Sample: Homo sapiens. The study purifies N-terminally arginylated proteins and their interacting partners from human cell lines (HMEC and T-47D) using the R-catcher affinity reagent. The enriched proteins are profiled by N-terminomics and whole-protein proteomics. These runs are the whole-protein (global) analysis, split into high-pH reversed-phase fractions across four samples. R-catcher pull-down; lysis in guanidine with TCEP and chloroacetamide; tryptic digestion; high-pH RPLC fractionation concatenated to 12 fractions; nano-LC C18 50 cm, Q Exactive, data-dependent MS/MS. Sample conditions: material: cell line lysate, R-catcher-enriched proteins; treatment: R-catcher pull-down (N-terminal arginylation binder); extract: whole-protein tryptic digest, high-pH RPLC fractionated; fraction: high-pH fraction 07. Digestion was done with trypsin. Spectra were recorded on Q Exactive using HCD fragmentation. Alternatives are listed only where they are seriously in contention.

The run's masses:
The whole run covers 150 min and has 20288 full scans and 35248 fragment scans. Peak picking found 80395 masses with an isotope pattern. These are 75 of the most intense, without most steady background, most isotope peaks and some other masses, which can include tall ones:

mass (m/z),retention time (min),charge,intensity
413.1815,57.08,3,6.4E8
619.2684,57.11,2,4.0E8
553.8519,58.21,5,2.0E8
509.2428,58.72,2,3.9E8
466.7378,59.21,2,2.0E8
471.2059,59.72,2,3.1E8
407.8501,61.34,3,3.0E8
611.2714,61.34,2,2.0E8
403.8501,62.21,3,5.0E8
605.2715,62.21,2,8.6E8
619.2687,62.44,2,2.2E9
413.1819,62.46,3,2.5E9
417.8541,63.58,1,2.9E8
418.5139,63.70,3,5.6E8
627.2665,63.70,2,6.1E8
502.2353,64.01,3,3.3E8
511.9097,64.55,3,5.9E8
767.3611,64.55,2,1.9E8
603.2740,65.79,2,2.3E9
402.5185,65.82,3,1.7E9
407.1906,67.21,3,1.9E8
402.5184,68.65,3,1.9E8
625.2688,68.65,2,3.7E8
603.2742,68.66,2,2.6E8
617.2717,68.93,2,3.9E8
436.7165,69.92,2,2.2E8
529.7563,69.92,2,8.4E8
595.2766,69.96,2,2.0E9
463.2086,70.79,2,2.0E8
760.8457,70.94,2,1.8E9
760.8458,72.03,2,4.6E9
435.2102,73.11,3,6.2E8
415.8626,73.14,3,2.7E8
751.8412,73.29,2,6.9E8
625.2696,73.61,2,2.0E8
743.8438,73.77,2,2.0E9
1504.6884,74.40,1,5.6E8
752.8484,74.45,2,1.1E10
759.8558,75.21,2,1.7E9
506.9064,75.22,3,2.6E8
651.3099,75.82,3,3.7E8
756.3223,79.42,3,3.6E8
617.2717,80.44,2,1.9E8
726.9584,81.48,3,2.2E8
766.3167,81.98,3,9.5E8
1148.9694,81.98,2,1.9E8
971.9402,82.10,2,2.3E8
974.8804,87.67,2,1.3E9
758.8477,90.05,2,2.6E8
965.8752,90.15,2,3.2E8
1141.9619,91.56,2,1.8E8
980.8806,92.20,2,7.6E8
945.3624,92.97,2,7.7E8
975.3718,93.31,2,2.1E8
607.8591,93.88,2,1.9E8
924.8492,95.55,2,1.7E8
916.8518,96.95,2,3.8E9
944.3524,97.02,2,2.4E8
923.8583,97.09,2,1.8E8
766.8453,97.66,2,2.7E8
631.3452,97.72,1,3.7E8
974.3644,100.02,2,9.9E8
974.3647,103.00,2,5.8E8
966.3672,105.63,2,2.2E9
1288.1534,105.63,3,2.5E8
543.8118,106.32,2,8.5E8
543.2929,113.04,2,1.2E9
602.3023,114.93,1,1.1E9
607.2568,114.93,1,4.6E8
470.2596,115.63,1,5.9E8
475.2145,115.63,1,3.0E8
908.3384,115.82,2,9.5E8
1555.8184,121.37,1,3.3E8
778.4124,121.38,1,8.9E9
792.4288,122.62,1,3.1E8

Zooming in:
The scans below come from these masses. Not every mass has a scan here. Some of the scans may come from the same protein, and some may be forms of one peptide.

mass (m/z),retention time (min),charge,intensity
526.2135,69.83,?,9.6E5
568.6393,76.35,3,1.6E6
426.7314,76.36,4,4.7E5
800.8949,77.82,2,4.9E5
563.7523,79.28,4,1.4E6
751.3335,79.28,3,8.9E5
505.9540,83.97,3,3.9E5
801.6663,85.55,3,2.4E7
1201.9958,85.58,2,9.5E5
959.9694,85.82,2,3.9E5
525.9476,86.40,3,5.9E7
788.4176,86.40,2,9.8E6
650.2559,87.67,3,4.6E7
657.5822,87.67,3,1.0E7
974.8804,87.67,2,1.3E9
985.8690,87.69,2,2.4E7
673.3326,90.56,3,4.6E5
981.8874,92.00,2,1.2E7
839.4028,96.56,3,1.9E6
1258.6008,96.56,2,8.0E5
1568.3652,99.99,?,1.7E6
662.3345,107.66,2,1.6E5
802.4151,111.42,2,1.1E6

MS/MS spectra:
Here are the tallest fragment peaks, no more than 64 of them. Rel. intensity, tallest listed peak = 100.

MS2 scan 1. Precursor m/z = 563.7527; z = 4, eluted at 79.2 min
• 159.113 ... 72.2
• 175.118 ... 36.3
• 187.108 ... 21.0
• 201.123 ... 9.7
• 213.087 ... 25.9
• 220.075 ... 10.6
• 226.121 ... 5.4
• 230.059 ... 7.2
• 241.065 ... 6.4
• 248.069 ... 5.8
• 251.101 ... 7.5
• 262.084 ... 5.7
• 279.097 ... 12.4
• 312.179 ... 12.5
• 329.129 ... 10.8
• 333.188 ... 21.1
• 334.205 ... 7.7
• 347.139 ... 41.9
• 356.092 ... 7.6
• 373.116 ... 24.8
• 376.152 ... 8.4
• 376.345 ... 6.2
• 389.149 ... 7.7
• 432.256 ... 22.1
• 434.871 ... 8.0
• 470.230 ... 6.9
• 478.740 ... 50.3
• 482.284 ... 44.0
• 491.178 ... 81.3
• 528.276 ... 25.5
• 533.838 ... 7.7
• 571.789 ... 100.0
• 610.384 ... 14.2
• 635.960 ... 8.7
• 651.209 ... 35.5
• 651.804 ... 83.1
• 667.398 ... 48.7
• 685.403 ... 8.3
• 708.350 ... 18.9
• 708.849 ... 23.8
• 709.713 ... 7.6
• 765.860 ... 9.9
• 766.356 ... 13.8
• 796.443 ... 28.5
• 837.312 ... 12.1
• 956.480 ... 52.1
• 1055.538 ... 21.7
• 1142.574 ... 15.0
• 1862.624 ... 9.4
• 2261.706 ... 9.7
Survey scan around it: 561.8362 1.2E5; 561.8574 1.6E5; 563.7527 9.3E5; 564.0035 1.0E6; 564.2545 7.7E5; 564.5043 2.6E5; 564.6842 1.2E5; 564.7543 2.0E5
Explained peaks:
- y1 +R, 175.118
- y2 +H, 312.179
- y4 +GL, 482.284
- y5 +K, 610.384
- y6 +G, 667.398
- y6++, 334.205
- y7 +E, 796.443
- y8 +C(cam), 956.480
- y8++, 478.740
- y9 +V, 1055.538
- y9++, 528.276
- y10 +S, 1142.574
- y10++, 571.789
- y11++ +C(cam), 651.804
- y11+++, 434.871
- y12++ +L, 708.350
- y13++ +D, 765.860
- y16+++ +PDY, 635.960
- b2 +SV, 187.108
- b3 +C(cam), 347.139
- b7, 837.312
- y8-NH3++, 470.230
- b3-H2O, 329.129
- a2, 159.113
- internal PD, 213.087
- internal C(cam)S-CO, 220.075
- internal C(cam)S-H2O, 230.059
- internal C(cam)S, 248.069
- internal DY-CO, 251.101
- internal DY, 279.097
- internal C(cam)PD, 373.116
- internal PDY, 376.152
- internal DLC(cam), 389.149
- internal PDYD, 491.178
- y12++ M+1, 708.849
- y13++ M+1, 766.356
Proposed peptide: SVC(cam)PDYDLC(cam)SVC(cam)EGKGLHR
How sure: 99%
From: Sequestosome-1 (SQSTM1, Q13501)

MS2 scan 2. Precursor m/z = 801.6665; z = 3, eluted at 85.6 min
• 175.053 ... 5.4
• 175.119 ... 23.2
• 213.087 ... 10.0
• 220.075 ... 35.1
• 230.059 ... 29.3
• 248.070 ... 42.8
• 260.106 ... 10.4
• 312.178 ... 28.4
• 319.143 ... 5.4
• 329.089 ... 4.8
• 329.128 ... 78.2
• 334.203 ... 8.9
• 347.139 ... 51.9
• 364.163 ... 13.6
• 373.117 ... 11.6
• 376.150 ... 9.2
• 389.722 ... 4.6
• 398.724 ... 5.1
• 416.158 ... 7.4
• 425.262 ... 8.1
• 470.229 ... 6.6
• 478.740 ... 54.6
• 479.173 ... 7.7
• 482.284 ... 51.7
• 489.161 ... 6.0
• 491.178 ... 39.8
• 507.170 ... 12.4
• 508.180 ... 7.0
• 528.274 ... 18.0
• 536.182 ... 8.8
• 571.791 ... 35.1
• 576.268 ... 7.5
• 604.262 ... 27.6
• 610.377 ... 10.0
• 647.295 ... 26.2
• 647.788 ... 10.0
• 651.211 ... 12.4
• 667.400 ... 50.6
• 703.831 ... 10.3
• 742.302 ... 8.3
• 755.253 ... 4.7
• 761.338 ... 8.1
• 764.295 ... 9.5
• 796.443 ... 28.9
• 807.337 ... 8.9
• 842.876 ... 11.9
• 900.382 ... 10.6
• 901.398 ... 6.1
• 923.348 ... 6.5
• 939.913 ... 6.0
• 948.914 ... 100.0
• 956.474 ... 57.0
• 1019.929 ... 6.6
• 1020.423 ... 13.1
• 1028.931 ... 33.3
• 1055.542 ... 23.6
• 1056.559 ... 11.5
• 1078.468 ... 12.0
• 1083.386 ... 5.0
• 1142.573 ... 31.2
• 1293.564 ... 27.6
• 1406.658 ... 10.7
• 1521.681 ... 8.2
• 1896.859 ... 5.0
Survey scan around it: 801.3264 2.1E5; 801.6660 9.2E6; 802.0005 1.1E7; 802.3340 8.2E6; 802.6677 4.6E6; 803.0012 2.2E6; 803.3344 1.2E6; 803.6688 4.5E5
Compared with scan 1, this peptide measures about 151.00 Da heavier. Recurring here: that scan's y6++, y7, y8, y8++, y9, y9++, y10 and y10++.
Explained peaks:
- y1 +R, 175.119
- y2 +H, 312.178
- y3 +L, 425.262
- y4 +G, 482.284
- y5 +K, 610.377
- y6 +G, 667.400
- y6++, 334.203
- y7 +E, 796.443
- y7++, 398.724
- y8 +C(cam), 956.474
- y8++, 478.740
- y9 +V, 1055.542
- y9++, 528.274
- y10 +S, 1142.573
- y10++, 571.791
- y11 +C(triox), 1293.564
- y12 +L, 1406.658
- y12++, 703.831
- y13 +D, 1521.681
- y13++, 761.338
- y14++ +Y, 842.876
- y15++ +D, 900.382
- y16++ +P, 948.914
- y17++ +C(cam), 1028.931
- y18++ +V, 1078.468
- b2 +C(cam)S, 248.070
- b3 +V, 347.139
- b4 +C(cam), 507.170
- y7-H2O++, 389.722
- y8-NH3++, 470.229
- y16-H2O++, 939.913
- y17-H2O++, 1019.929
- y17-NH3++, 1020.423
- b2-H2O, 230.059
- b3-H2O, 329.128
- b4-H2O, 489.161
- a2, 220.075
- a3, 319.143
- a4, 479.173
- internal PD, 213.087
- internal VC(cam), 260.106
- internal C(cam)PD, 373.117
- internal PDY, 376.150
- internal PDYD, 491.178
- internal C(cam)PDY, 536.182
- internal PDYDL, 604.262
- internal PDYDLC(triox), 755.253
Proposed peptide: C(cam)SVC(cam)PDYDLC(triox)SVC(cam)EGKGLHR
How sure: 90%
From: Sequestosome-1 (SQSTM1, Q13501)

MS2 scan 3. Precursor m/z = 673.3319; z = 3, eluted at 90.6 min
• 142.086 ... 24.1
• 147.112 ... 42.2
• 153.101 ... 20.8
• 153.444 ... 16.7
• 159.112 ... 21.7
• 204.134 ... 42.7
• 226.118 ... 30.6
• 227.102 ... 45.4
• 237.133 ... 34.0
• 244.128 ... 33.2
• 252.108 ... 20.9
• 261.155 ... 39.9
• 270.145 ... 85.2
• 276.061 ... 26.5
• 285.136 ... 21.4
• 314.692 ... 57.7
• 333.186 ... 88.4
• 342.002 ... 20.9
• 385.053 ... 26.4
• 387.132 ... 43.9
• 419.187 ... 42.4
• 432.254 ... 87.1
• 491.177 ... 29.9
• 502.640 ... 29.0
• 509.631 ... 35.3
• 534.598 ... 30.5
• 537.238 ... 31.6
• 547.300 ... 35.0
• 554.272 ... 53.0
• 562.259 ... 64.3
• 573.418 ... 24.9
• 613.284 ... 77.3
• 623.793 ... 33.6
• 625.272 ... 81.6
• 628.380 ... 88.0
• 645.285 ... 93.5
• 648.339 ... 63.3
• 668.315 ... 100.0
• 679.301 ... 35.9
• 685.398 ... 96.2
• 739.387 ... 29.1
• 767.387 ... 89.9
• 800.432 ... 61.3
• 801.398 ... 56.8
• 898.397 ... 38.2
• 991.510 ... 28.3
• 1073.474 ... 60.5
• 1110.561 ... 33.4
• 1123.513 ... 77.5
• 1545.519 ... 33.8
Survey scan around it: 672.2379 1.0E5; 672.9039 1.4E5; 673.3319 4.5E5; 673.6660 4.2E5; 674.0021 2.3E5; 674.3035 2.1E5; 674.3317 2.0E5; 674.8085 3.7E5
Explained peaks:
- y1 +K, 147.112
- y2 +N, 261.155
- y9, 1123.513
- y9++, 562.259
- y13++, 801.398
- y13+++, 534.598
- b1 +(fo)-L, 142.086
- b2 +Q, 270.145
- b4 +FH, 554.272
- b5 +N, 668.315
- b6 +V, 767.387
- y2-NH3, 244.128
- b4-NH3, 537.238
- a6, 739.387
- internal PEC(cam), 387.132
Proposed peptide: (fo)-LQFHNVKPEC(cam)LEAYNK
How sure: 90%
From: Protein NipSnap homolog 2 (NIPSNAP2, O75323)

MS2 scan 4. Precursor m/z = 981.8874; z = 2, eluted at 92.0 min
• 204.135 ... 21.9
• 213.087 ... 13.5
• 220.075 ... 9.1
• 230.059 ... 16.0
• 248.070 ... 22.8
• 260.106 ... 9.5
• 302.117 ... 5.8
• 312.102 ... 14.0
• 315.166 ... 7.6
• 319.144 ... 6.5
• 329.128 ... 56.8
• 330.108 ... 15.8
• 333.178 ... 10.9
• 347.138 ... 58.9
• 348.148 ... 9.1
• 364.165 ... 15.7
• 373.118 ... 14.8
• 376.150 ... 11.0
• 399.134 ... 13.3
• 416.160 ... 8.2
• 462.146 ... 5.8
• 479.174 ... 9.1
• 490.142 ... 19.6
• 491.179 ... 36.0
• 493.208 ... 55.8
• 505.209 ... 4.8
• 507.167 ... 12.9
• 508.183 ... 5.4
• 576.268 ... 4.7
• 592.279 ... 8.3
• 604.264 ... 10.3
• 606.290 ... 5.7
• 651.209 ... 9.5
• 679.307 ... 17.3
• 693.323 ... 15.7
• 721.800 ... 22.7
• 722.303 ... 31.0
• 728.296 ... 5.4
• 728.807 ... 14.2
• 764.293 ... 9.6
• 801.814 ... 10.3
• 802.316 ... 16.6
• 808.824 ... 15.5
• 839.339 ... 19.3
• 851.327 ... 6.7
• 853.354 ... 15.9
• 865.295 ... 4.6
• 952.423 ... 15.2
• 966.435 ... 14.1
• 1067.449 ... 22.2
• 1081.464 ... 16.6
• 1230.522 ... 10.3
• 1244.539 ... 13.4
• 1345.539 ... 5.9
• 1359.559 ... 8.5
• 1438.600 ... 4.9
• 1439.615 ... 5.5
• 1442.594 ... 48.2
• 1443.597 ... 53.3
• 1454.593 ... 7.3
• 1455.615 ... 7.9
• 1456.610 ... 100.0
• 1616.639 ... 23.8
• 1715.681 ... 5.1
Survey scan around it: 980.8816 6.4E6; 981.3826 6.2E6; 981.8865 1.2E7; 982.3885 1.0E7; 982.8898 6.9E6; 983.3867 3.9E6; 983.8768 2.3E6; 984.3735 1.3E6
Explained peaks: none made
Proposed peptide: not identified

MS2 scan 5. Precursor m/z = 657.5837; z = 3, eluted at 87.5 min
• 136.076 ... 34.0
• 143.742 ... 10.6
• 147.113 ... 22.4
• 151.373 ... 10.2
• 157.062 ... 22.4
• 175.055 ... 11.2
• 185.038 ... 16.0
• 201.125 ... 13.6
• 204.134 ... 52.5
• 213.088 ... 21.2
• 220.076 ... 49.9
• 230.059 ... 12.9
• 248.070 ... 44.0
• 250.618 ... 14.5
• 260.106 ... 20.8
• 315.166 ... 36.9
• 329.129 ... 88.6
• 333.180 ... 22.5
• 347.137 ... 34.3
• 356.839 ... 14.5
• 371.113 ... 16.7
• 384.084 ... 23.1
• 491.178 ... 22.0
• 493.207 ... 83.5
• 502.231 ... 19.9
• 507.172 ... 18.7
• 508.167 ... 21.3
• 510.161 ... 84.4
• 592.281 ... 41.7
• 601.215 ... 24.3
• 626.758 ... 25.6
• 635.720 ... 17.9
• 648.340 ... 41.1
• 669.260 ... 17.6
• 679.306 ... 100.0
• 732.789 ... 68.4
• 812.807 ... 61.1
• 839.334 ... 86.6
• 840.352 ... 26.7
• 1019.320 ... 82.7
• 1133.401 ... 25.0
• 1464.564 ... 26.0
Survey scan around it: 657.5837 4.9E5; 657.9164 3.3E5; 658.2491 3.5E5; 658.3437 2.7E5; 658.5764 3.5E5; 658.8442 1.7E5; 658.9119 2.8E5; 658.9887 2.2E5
Compared with scan 2, the neutral mass is about 432.25 Da lighter. Shared peaks include that scan's b2, b3 and b4. Moved by the same mass, divided by the ion's charge: scan 2's y14++ to 626.758 (y10++ here), y16++ to 732.789 (y12++ here), y17++ to 812.807 (y13++ here).
Explained peaks:
- y1 +K, 147.113
- y2 +G, 204.134
- y3 +E, 333.180
- y4 +C(cam), 493.207
- y5 +V, 592.281
- y6 +S, 679.306
- y7 +C(cam), 839.334
- y10++ +YD(na)L, 626.758
- y12 +PD, 1464.564
- y12++, 732.789
- y13++ +C(cam), 812.807
- b2 +C(cam)S, 248.070
- b3 +V, 347.137
- b4 +C(cam), 507.172
- b8, 1019.320
- y3-H2O, 315.166
- b2-H2O, 230.059
- b3-H2O, 329.129
- a2, 220.076
- internal PD, 213.088
- internal VC(cam), 260.106
- Y immonium, 136.076
Proposed peptide: C(cam)SVC(cam)PDYDLC(cam)SVC(cam)EGK with a sodium ion in place of a proton (+21.982 Da) (unlocalised)
How sure: 90%
From: Sequestosome-1 (SQSTM1, Q13501)

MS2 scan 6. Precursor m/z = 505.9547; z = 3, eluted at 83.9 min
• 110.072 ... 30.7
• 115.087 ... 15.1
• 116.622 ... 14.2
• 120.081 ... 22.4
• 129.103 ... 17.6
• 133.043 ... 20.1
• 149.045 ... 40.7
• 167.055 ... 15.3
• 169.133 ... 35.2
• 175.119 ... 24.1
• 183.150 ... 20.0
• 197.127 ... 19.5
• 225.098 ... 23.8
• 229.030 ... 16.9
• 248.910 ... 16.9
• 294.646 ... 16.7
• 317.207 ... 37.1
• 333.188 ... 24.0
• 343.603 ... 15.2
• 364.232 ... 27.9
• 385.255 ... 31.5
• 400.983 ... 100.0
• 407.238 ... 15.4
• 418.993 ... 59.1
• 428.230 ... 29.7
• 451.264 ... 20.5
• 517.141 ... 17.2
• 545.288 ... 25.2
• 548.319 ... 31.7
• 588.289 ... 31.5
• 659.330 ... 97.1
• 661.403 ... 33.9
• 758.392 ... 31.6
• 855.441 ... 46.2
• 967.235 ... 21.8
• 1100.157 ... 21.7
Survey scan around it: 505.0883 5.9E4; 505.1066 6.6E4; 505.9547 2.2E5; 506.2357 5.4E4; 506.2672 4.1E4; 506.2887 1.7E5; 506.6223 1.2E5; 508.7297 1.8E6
Explained peaks:
- y1 +R, 175.119
- y3 +PI, 385.255
- y4 +C(cam), 545.288
- y5 +N, 659.330
- y6 +V, 758.392
- y7 +P, 855.441
- y7++, 428.230
- b3 +LLH, 364.232
- b4 +S, 451.264
- b5 +P, 548.319
- b6 +I, 661.403
- internal PV-CO, 169.133
- internal PV, 197.127
- internal HS, 225.098
- H immonium, 110.072
- C(cam) immonium, 133.043
Proposed peptide: LLHSPIPVNC(cam)PIR
How sure: 99%
From: Palmitoyl-protein thioesterase ABHD10, mitochondrial (ABHD10, Q9NUJ1)

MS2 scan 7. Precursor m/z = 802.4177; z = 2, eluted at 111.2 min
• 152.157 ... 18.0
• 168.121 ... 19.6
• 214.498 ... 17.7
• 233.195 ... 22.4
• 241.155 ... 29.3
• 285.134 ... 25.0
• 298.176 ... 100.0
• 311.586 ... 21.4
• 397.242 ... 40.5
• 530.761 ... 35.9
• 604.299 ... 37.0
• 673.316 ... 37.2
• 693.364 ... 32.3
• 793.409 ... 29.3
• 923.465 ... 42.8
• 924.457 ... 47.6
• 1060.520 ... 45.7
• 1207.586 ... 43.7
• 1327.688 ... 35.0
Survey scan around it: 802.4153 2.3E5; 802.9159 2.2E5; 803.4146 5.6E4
Explained peaks:
- y6, 693.364
- y8 +TE, 923.465
- y9 +H, 1060.520
- y9++, 530.761
- y10 +F, 1207.586
- y10++, 604.299
- b2 +(fo)-LV, 241.155
- b3 +G, 298.176
- b4 +V, 397.242
- precursor-H2O++, 793.409
- internal FH, 285.134
Proposed peptide: (fo)-LVGVFHTEYGALNR
How sure: 40%
Alternative assignments: none of these (60%)
From: Protein NipSnap homolog 3A (NIPSNAP3A, Q9UFN0), if the peptide is right

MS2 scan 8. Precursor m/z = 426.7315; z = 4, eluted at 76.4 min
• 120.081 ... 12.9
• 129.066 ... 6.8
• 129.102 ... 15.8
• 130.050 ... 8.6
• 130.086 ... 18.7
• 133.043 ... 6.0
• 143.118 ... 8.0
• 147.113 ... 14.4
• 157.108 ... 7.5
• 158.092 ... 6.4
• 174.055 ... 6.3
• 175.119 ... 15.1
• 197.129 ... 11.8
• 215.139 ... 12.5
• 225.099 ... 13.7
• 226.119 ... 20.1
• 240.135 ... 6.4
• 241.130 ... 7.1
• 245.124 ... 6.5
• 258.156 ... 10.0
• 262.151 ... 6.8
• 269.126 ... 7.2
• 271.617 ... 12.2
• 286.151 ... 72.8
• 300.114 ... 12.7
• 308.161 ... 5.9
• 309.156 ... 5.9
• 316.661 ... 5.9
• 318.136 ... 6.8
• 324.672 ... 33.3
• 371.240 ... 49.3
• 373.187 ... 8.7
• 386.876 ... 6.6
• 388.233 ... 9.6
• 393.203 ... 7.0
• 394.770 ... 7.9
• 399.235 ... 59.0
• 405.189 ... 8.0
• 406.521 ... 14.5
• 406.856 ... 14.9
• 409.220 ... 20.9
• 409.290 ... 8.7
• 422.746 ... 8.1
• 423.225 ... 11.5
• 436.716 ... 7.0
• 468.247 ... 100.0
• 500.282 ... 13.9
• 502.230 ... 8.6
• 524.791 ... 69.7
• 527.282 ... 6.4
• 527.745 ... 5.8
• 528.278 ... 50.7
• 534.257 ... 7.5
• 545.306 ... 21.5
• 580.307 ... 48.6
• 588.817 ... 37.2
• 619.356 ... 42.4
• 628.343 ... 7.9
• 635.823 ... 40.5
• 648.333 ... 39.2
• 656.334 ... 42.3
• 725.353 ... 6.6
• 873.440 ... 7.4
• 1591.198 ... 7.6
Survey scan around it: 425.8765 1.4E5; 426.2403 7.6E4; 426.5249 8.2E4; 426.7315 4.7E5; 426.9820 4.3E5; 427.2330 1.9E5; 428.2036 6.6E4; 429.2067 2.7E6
Explained peaks:
- y1 +R, 175.119
- y2 +S, 262.151
- y3 +F, 409.220
- y5 +PI, 619.356
- y6++ +R, 388.233
- y7++ +C(cam), 468.247
- y8++ +I, 524.791
- y9++ +Q, 588.817
- b2 +RE, 286.151
- b3 +L, 399.235
- b4 +E, 528.278
- b5 +Q, 656.334
- y1-H2O, 157.108
- y1-NH3, 158.092
- y2-NH3, 245.124
- y9-NH3++, 580.307
- b2-NH3, 269.126
- a2, 258.156
- a3, 371.240
- a4, 500.282
- a5, 628.343
- F immonium, 120.081
- C(cam) immonium, 133.043
Proposed peptide: RELEQIC(cam)RPIFSR
How sure: 99%
From: Heat shock 70 kDa protein 6 (HSPA6, P17066)

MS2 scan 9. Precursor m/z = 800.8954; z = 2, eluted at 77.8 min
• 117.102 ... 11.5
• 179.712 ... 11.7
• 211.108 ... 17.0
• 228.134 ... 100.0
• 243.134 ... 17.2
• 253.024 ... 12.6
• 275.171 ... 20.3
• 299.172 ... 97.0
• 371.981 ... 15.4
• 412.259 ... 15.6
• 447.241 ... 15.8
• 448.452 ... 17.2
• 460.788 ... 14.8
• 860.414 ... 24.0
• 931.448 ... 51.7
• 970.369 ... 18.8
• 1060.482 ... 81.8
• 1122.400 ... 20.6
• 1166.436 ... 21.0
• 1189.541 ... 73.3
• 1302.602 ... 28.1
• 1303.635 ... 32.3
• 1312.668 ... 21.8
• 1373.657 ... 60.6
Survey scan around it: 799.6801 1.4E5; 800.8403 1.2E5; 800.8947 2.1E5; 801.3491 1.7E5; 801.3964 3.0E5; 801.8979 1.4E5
Explained peaks: none made
Proposed peptide: unidentified

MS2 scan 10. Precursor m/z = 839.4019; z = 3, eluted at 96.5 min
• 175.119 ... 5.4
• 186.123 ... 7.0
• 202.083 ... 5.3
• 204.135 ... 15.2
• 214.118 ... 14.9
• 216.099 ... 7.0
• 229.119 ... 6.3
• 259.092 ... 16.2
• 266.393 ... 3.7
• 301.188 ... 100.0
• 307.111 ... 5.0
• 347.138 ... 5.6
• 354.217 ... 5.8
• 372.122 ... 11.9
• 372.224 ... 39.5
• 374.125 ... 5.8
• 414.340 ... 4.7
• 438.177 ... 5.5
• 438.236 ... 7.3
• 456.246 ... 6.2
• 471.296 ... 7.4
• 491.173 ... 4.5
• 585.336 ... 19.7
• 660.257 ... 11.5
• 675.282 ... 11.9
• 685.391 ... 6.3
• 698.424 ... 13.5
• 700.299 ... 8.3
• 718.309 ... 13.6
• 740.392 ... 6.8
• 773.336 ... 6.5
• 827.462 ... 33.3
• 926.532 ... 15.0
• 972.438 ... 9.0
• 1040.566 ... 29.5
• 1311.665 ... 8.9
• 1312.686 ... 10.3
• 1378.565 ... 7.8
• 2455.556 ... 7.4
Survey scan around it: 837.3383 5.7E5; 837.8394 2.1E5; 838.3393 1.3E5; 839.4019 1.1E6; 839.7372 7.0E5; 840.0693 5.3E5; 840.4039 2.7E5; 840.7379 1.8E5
Explained peaks:
- y2 +GK, 204.135
- y3 +P, 301.188
- y4 +A, 372.224
- y5 +V, 471.296
- y6 +N, 585.336
- y7 +I, 698.424
- y8 +E, 827.462
- y9 +V, 926.532
- y10 +N, 1040.566
- b2 +EE, 259.092
- b6, 718.309
- y2-H2O, 186.123
- b3-H2O, 372.122
- b6-H2O, 700.299
- internal NS, 202.083
- internal VN, 214.118
- internal SQ, 216.099
- internal VE, 229.119
- internal MSQ, 347.138
- internal NVEI, 456.246
Proposed peptide: EEMSQLTGQNSGDVNVEINVAPGK
How sure: 99%
From: Keratin, type I cytoskeletal 9 (KRT9, P35527) (or a close relative), a common contaminant

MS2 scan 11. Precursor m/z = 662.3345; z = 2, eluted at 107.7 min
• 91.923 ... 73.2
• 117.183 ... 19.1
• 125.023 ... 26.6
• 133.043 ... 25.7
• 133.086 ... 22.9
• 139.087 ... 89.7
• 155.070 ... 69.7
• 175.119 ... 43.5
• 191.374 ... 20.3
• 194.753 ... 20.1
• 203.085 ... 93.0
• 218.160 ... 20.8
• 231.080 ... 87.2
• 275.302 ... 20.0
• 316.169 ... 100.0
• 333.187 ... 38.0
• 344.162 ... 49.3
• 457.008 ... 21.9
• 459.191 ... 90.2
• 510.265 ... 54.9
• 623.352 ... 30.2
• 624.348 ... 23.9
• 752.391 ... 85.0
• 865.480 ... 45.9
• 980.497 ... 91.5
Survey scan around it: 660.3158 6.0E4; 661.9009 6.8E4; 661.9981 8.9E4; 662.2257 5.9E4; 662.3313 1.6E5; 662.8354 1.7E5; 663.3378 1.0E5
Explained peaks:
- y1 +R, 175.119
- y4 +ATY, 510.265
- y5 +I, 623.352
- y6 +E, 752.391
- y7 +I, 865.480
- y8 +D, 980.497
- b2 +(fo)-MA, 231.080
- b3 +L, 344.162
- b4 +D, 459.191
- a2, 203.085
- a3, 316.169
Proposed peptide: (fo)-MALDIEIATYR
How sure: 90%
From: Vimentin (VIM, P08670) (or a close relative)

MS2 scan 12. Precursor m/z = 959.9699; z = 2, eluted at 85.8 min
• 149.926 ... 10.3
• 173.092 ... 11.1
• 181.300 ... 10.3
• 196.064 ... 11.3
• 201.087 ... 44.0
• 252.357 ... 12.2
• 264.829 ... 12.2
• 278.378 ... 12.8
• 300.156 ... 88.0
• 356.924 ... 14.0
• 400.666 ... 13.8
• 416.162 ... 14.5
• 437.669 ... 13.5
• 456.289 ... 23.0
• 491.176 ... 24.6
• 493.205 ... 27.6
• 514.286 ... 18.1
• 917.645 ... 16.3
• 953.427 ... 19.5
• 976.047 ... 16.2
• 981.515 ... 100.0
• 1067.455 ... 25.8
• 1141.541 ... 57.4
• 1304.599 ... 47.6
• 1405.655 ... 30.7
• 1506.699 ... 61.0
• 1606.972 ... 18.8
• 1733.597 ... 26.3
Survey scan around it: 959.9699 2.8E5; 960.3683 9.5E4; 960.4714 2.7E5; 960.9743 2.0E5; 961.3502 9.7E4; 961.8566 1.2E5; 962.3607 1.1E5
Explained peaks:
- y4, 456.289
- y9, 981.515
- y10 +C(cam), 1141.541
- y11 +Y, 1304.599
- y12 +T, 1405.655
- y13 +T, 1506.699
- b2 +GE(me), 201.087
- b3 +V, 300.156
- b5 +IT, 514.286
- a2, 173.092
Proposed peptide: GE(me)VITTYC(cam)PANNEPIAR
How sure: 90%
From: Alpha-aminoadipic semialdehyde dehydrogenase (ALDH7A1, P49419)

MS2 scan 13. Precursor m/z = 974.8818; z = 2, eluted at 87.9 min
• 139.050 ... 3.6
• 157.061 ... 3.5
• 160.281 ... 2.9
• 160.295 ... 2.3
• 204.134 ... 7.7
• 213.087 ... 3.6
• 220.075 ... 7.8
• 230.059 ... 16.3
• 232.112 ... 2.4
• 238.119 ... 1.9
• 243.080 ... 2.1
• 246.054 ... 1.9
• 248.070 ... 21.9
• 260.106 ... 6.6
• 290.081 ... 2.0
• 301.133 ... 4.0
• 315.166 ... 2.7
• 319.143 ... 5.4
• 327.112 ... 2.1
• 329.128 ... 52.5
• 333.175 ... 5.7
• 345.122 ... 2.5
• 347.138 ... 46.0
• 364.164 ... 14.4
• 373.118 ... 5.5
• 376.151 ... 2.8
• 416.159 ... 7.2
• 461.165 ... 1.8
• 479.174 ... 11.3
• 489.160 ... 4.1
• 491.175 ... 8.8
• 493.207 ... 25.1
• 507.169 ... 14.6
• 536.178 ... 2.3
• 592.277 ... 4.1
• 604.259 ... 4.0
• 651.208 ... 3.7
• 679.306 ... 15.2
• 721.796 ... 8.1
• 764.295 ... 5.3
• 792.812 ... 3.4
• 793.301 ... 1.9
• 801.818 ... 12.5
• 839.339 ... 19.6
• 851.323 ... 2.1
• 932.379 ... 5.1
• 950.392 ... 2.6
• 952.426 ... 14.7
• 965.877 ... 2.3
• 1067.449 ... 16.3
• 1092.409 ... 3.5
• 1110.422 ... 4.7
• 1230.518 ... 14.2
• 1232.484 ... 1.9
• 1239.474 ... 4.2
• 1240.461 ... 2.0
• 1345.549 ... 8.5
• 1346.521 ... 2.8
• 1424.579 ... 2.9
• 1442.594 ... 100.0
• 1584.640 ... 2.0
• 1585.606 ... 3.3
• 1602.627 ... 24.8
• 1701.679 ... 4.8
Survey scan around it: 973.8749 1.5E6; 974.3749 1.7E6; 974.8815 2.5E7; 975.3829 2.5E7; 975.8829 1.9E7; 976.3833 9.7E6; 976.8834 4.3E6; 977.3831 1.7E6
Relative to scan 5, this peptide measures about 21.98 Da lighter. The peaks in common include scan 5's b3, b4, y2, y3, y4, y5, y6 and y7. Shifted by that mass, divided by the ion's charge: scan 5's y12 to 1442.594, y12++ to 721.796, y13++ to 801.818.
Explained peaks:
- y2 +GK, 204.134
- y3 +E, 333.175
- y4 +C(cam), 493.207
- y5 +V, 592.277
- y6 +S, 679.306
- y7 +C(cam), 839.339
- y8 +L, 952.426
- y9 +D, 1067.449
- y10 +Y, 1230.518
- y11 +D, 1345.549
- y12 +P, 1442.594
- y12++, 721.796
- y13 +C(cam), 1602.627
- y13++, 801.818
- y14 +V, 1701.679
- b2 +C(cam)S, 248.070
- b3 +V, 347.138
- b4 +C(cam), 507.169
- b9, 1110.422
- y3-H2O, 315.166
- y12-H2O, 1424.579
- y13-NH3, 1585.606
- y13-H2O++, 792.812
- y13-NH3++, 793.301
- b2-H2O, 230.059
- b3-H2O, 329.128
- b4-H2O, 489.160
- b9-H2O, 1092.409
- a2, 220.075
- a3, 319.143
- a4, 479.174
- precursor-H2O++, 965.877
- internal PD, 213.087
- internal VC(cam)-CO, 232.112
- internal VC(cam), 260.106
- internal C(cam)E, 290.081
- internal C(cam)PD, 373.118
- internal PDY, 376.151
- internal PDYD, 491.175
- internal C(cam)PDY, 536.178
- internal PDYDL, 604.259
- internal PDYDLC(cam), 764.295
Proposed peptide: C(cam)SVC(cam)PDYDLC(cam)SVC(cam)EGK
How sure: 99%
From: Sequestosome-1 (SQSTM1, Q13501)

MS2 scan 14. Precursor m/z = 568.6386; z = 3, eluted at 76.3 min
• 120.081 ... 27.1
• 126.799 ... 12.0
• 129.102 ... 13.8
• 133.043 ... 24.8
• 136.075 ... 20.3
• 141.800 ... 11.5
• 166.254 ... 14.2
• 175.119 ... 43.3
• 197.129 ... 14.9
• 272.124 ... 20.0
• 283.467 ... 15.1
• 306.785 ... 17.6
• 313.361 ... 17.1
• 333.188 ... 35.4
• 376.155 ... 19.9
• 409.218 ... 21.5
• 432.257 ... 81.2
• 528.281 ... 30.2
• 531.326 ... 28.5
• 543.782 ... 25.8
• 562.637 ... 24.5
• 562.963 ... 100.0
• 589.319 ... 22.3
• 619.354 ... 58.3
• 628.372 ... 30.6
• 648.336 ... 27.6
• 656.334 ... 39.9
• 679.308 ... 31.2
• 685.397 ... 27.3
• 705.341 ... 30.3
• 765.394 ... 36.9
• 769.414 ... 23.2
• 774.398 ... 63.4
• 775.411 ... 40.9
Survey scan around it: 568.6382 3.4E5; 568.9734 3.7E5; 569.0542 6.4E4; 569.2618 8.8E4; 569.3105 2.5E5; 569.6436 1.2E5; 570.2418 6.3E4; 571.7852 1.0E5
The same neutral mass as scan 8, in a different charge state and at about the same time. The peaks in common include scan 8's b4, b5, y1, y3 and y5.
Explained peaks:
- y1 +R, 175.119
- y3 +FS, 409.218
- y5 +PI, 619.354
- y12++, 774.398
- b4, 528.281
- b5 +Q, 656.334
- b6 +I, 769.414
- b10++, 648.336
- b12++ +FS, 765.394
- precursor-H2O+++, 562.637
- precursor-NH3+++, 562.963
- F immonium, 120.081
- C(cam) immonium, 133.043
Proposed peptide: RELEQIC(cam)RPIFSR
How sure: 99%
From: Heat shock 70 kDa protein 6 (HSPA6, P17066)

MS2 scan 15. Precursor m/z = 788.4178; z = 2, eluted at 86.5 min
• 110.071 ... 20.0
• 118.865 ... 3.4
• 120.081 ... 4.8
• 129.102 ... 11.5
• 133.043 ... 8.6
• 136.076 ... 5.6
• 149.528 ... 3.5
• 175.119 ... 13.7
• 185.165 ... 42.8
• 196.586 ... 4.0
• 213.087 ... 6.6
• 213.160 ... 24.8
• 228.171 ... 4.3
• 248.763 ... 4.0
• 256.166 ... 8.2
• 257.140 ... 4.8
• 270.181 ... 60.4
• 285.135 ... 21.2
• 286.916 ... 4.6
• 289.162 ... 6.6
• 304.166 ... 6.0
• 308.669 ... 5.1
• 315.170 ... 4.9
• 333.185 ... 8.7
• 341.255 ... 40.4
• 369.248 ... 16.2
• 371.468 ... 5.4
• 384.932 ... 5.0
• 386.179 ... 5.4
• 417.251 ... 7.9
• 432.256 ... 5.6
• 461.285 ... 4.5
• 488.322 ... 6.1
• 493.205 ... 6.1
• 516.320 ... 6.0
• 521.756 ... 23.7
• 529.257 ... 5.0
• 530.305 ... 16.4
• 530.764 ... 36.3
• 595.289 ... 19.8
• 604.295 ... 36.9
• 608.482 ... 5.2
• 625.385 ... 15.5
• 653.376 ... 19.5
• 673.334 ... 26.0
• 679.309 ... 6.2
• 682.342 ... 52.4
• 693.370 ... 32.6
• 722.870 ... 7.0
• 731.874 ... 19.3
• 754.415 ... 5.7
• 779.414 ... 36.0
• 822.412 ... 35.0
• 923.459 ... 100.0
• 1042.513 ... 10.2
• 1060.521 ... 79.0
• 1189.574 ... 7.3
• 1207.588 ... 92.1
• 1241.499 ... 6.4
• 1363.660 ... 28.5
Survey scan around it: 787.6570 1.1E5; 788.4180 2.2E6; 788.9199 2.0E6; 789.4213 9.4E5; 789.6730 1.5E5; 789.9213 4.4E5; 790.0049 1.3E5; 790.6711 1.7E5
Explained peaks:
- y1 +R, 175.119
- y2 +N, 289.162
- y5 +GAL, 530.305
- y6 +Y, 693.370
- y7 +E, 822.412
- y8 +T, 923.459
- y9 +H, 1060.521
- y9++, 530.764
- y10 +F, 1207.588
- y10++, 604.295
- y12 +GV, 1363.660
- y12++, 682.342
- y13++ +V, 731.874
- b2 +LV, 213.160
- b3 +G, 270.181
- b4 +V, 369.248
- b5 +F, 516.320
- b6 +H, 653.376
- b7 +T, 754.415
- y9-H2O, 1042.513
- y9-H2O++, 521.756
- y10-H2O, 1189.574
- y10-H2O++, 595.289
- y12-H2O++, 673.334
- y13-H2O++, 722.870
- a2, 185.165
- a4, 341.255
- a5, 488.322
- a6, 625.385
- precursor-H2O++, 779.414
- internal VGV, 256.166
- internal FH-CO, 257.140
- internal FH, 285.135
- internal GVF, 304.166
- H immonium, 110.071
- F immonium, 120.081
- Y immonium, 136.076
Proposed peptide: LVGVFHTEYGALNR
How sure: 99%
From: Protein NipSnap homolog 3A (NIPSNAP3A, Q9UFN0)

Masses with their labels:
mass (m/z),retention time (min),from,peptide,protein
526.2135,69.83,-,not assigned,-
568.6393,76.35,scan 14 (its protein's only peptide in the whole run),RELEQIC(cam)RPIFSR,HSPA6 (rests on one peptide)
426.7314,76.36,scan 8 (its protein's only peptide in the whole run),RELEQIC(cam)RPIFSR,HSPA6 (rests on one peptide)
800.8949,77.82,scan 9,not assigned,-
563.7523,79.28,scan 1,SVC(cam)PDYDLC(cam)SVC(cam)EGKGLHR,SQSTM1
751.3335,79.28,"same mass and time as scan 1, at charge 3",SVC(cam)PDYDLC(cam)SVC(cam)EGKGLHR,SQSTM1
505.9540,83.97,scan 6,LLHSPIPVNC(cam)PIR,ABHD10
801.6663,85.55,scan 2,C(cam)SVC(cam)PDYDLC(triox)SVC(cam)EGKGLHR,SQSTM1
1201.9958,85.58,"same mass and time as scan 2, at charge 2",C(cam)SVC(cam)PDYDLC(triox)SVC(cam)EGKGLHR,SQSTM1
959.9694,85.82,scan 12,GE(me)VITTYC(cam)PANNEPIAR,ALDH7A1
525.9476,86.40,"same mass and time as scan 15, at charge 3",LVGVFHTEYGALNR,NIPSNAP3A
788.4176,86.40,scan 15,LVGVFHTEYGALNR,NIPSNAP3A
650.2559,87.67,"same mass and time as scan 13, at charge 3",C(cam)SVC(cam)PDYDLC(cam)SVC(cam)EGK,SQSTM1
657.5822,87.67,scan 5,C(cam)SVC(cam)PDYDLC(cam)SVC(cam)EGK with a sodium ion in place of a proton (+21.982 Da) (unlocalised),SQSTM1
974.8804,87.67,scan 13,C(cam)SVC(cam)PDYDLC(cam)SVC(cam)EGK,SQSTM1
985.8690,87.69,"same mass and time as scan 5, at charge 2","C(cam)SVC(cam)PDYDLC(cam)SVC(cam)EGK plus a sodium ion in place of a proton (+21.982 Da), site not determined",SQSTM1
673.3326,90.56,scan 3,(fo)-LQFHNVKPEC(cam)LEAYNK,NIPSNAP2
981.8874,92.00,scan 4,not assigned,-
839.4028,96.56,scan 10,EEMSQLTGQNSGDVNVEINVAPGK,"KRT9 (or a close relative), a contaminant"
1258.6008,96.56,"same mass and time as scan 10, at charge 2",EEMSQLTGQNSGDVNVEINVAPGK,"KRT9 (or a close relative), a contaminant"
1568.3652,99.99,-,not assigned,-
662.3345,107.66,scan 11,(fo)-MALDIEIATYR,VIM (or a close relative)
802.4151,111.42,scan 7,(fo)-LVGVFHTEYGALNR (only a guess),"NIPSNAP3A, if the peptide is right"

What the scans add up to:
- Scans 1, 2, 5 and 13: 3 peptides of Sequestosome-1 (SQSTM1, Q13501). These scans cover residues 142-161 of its 440 residues.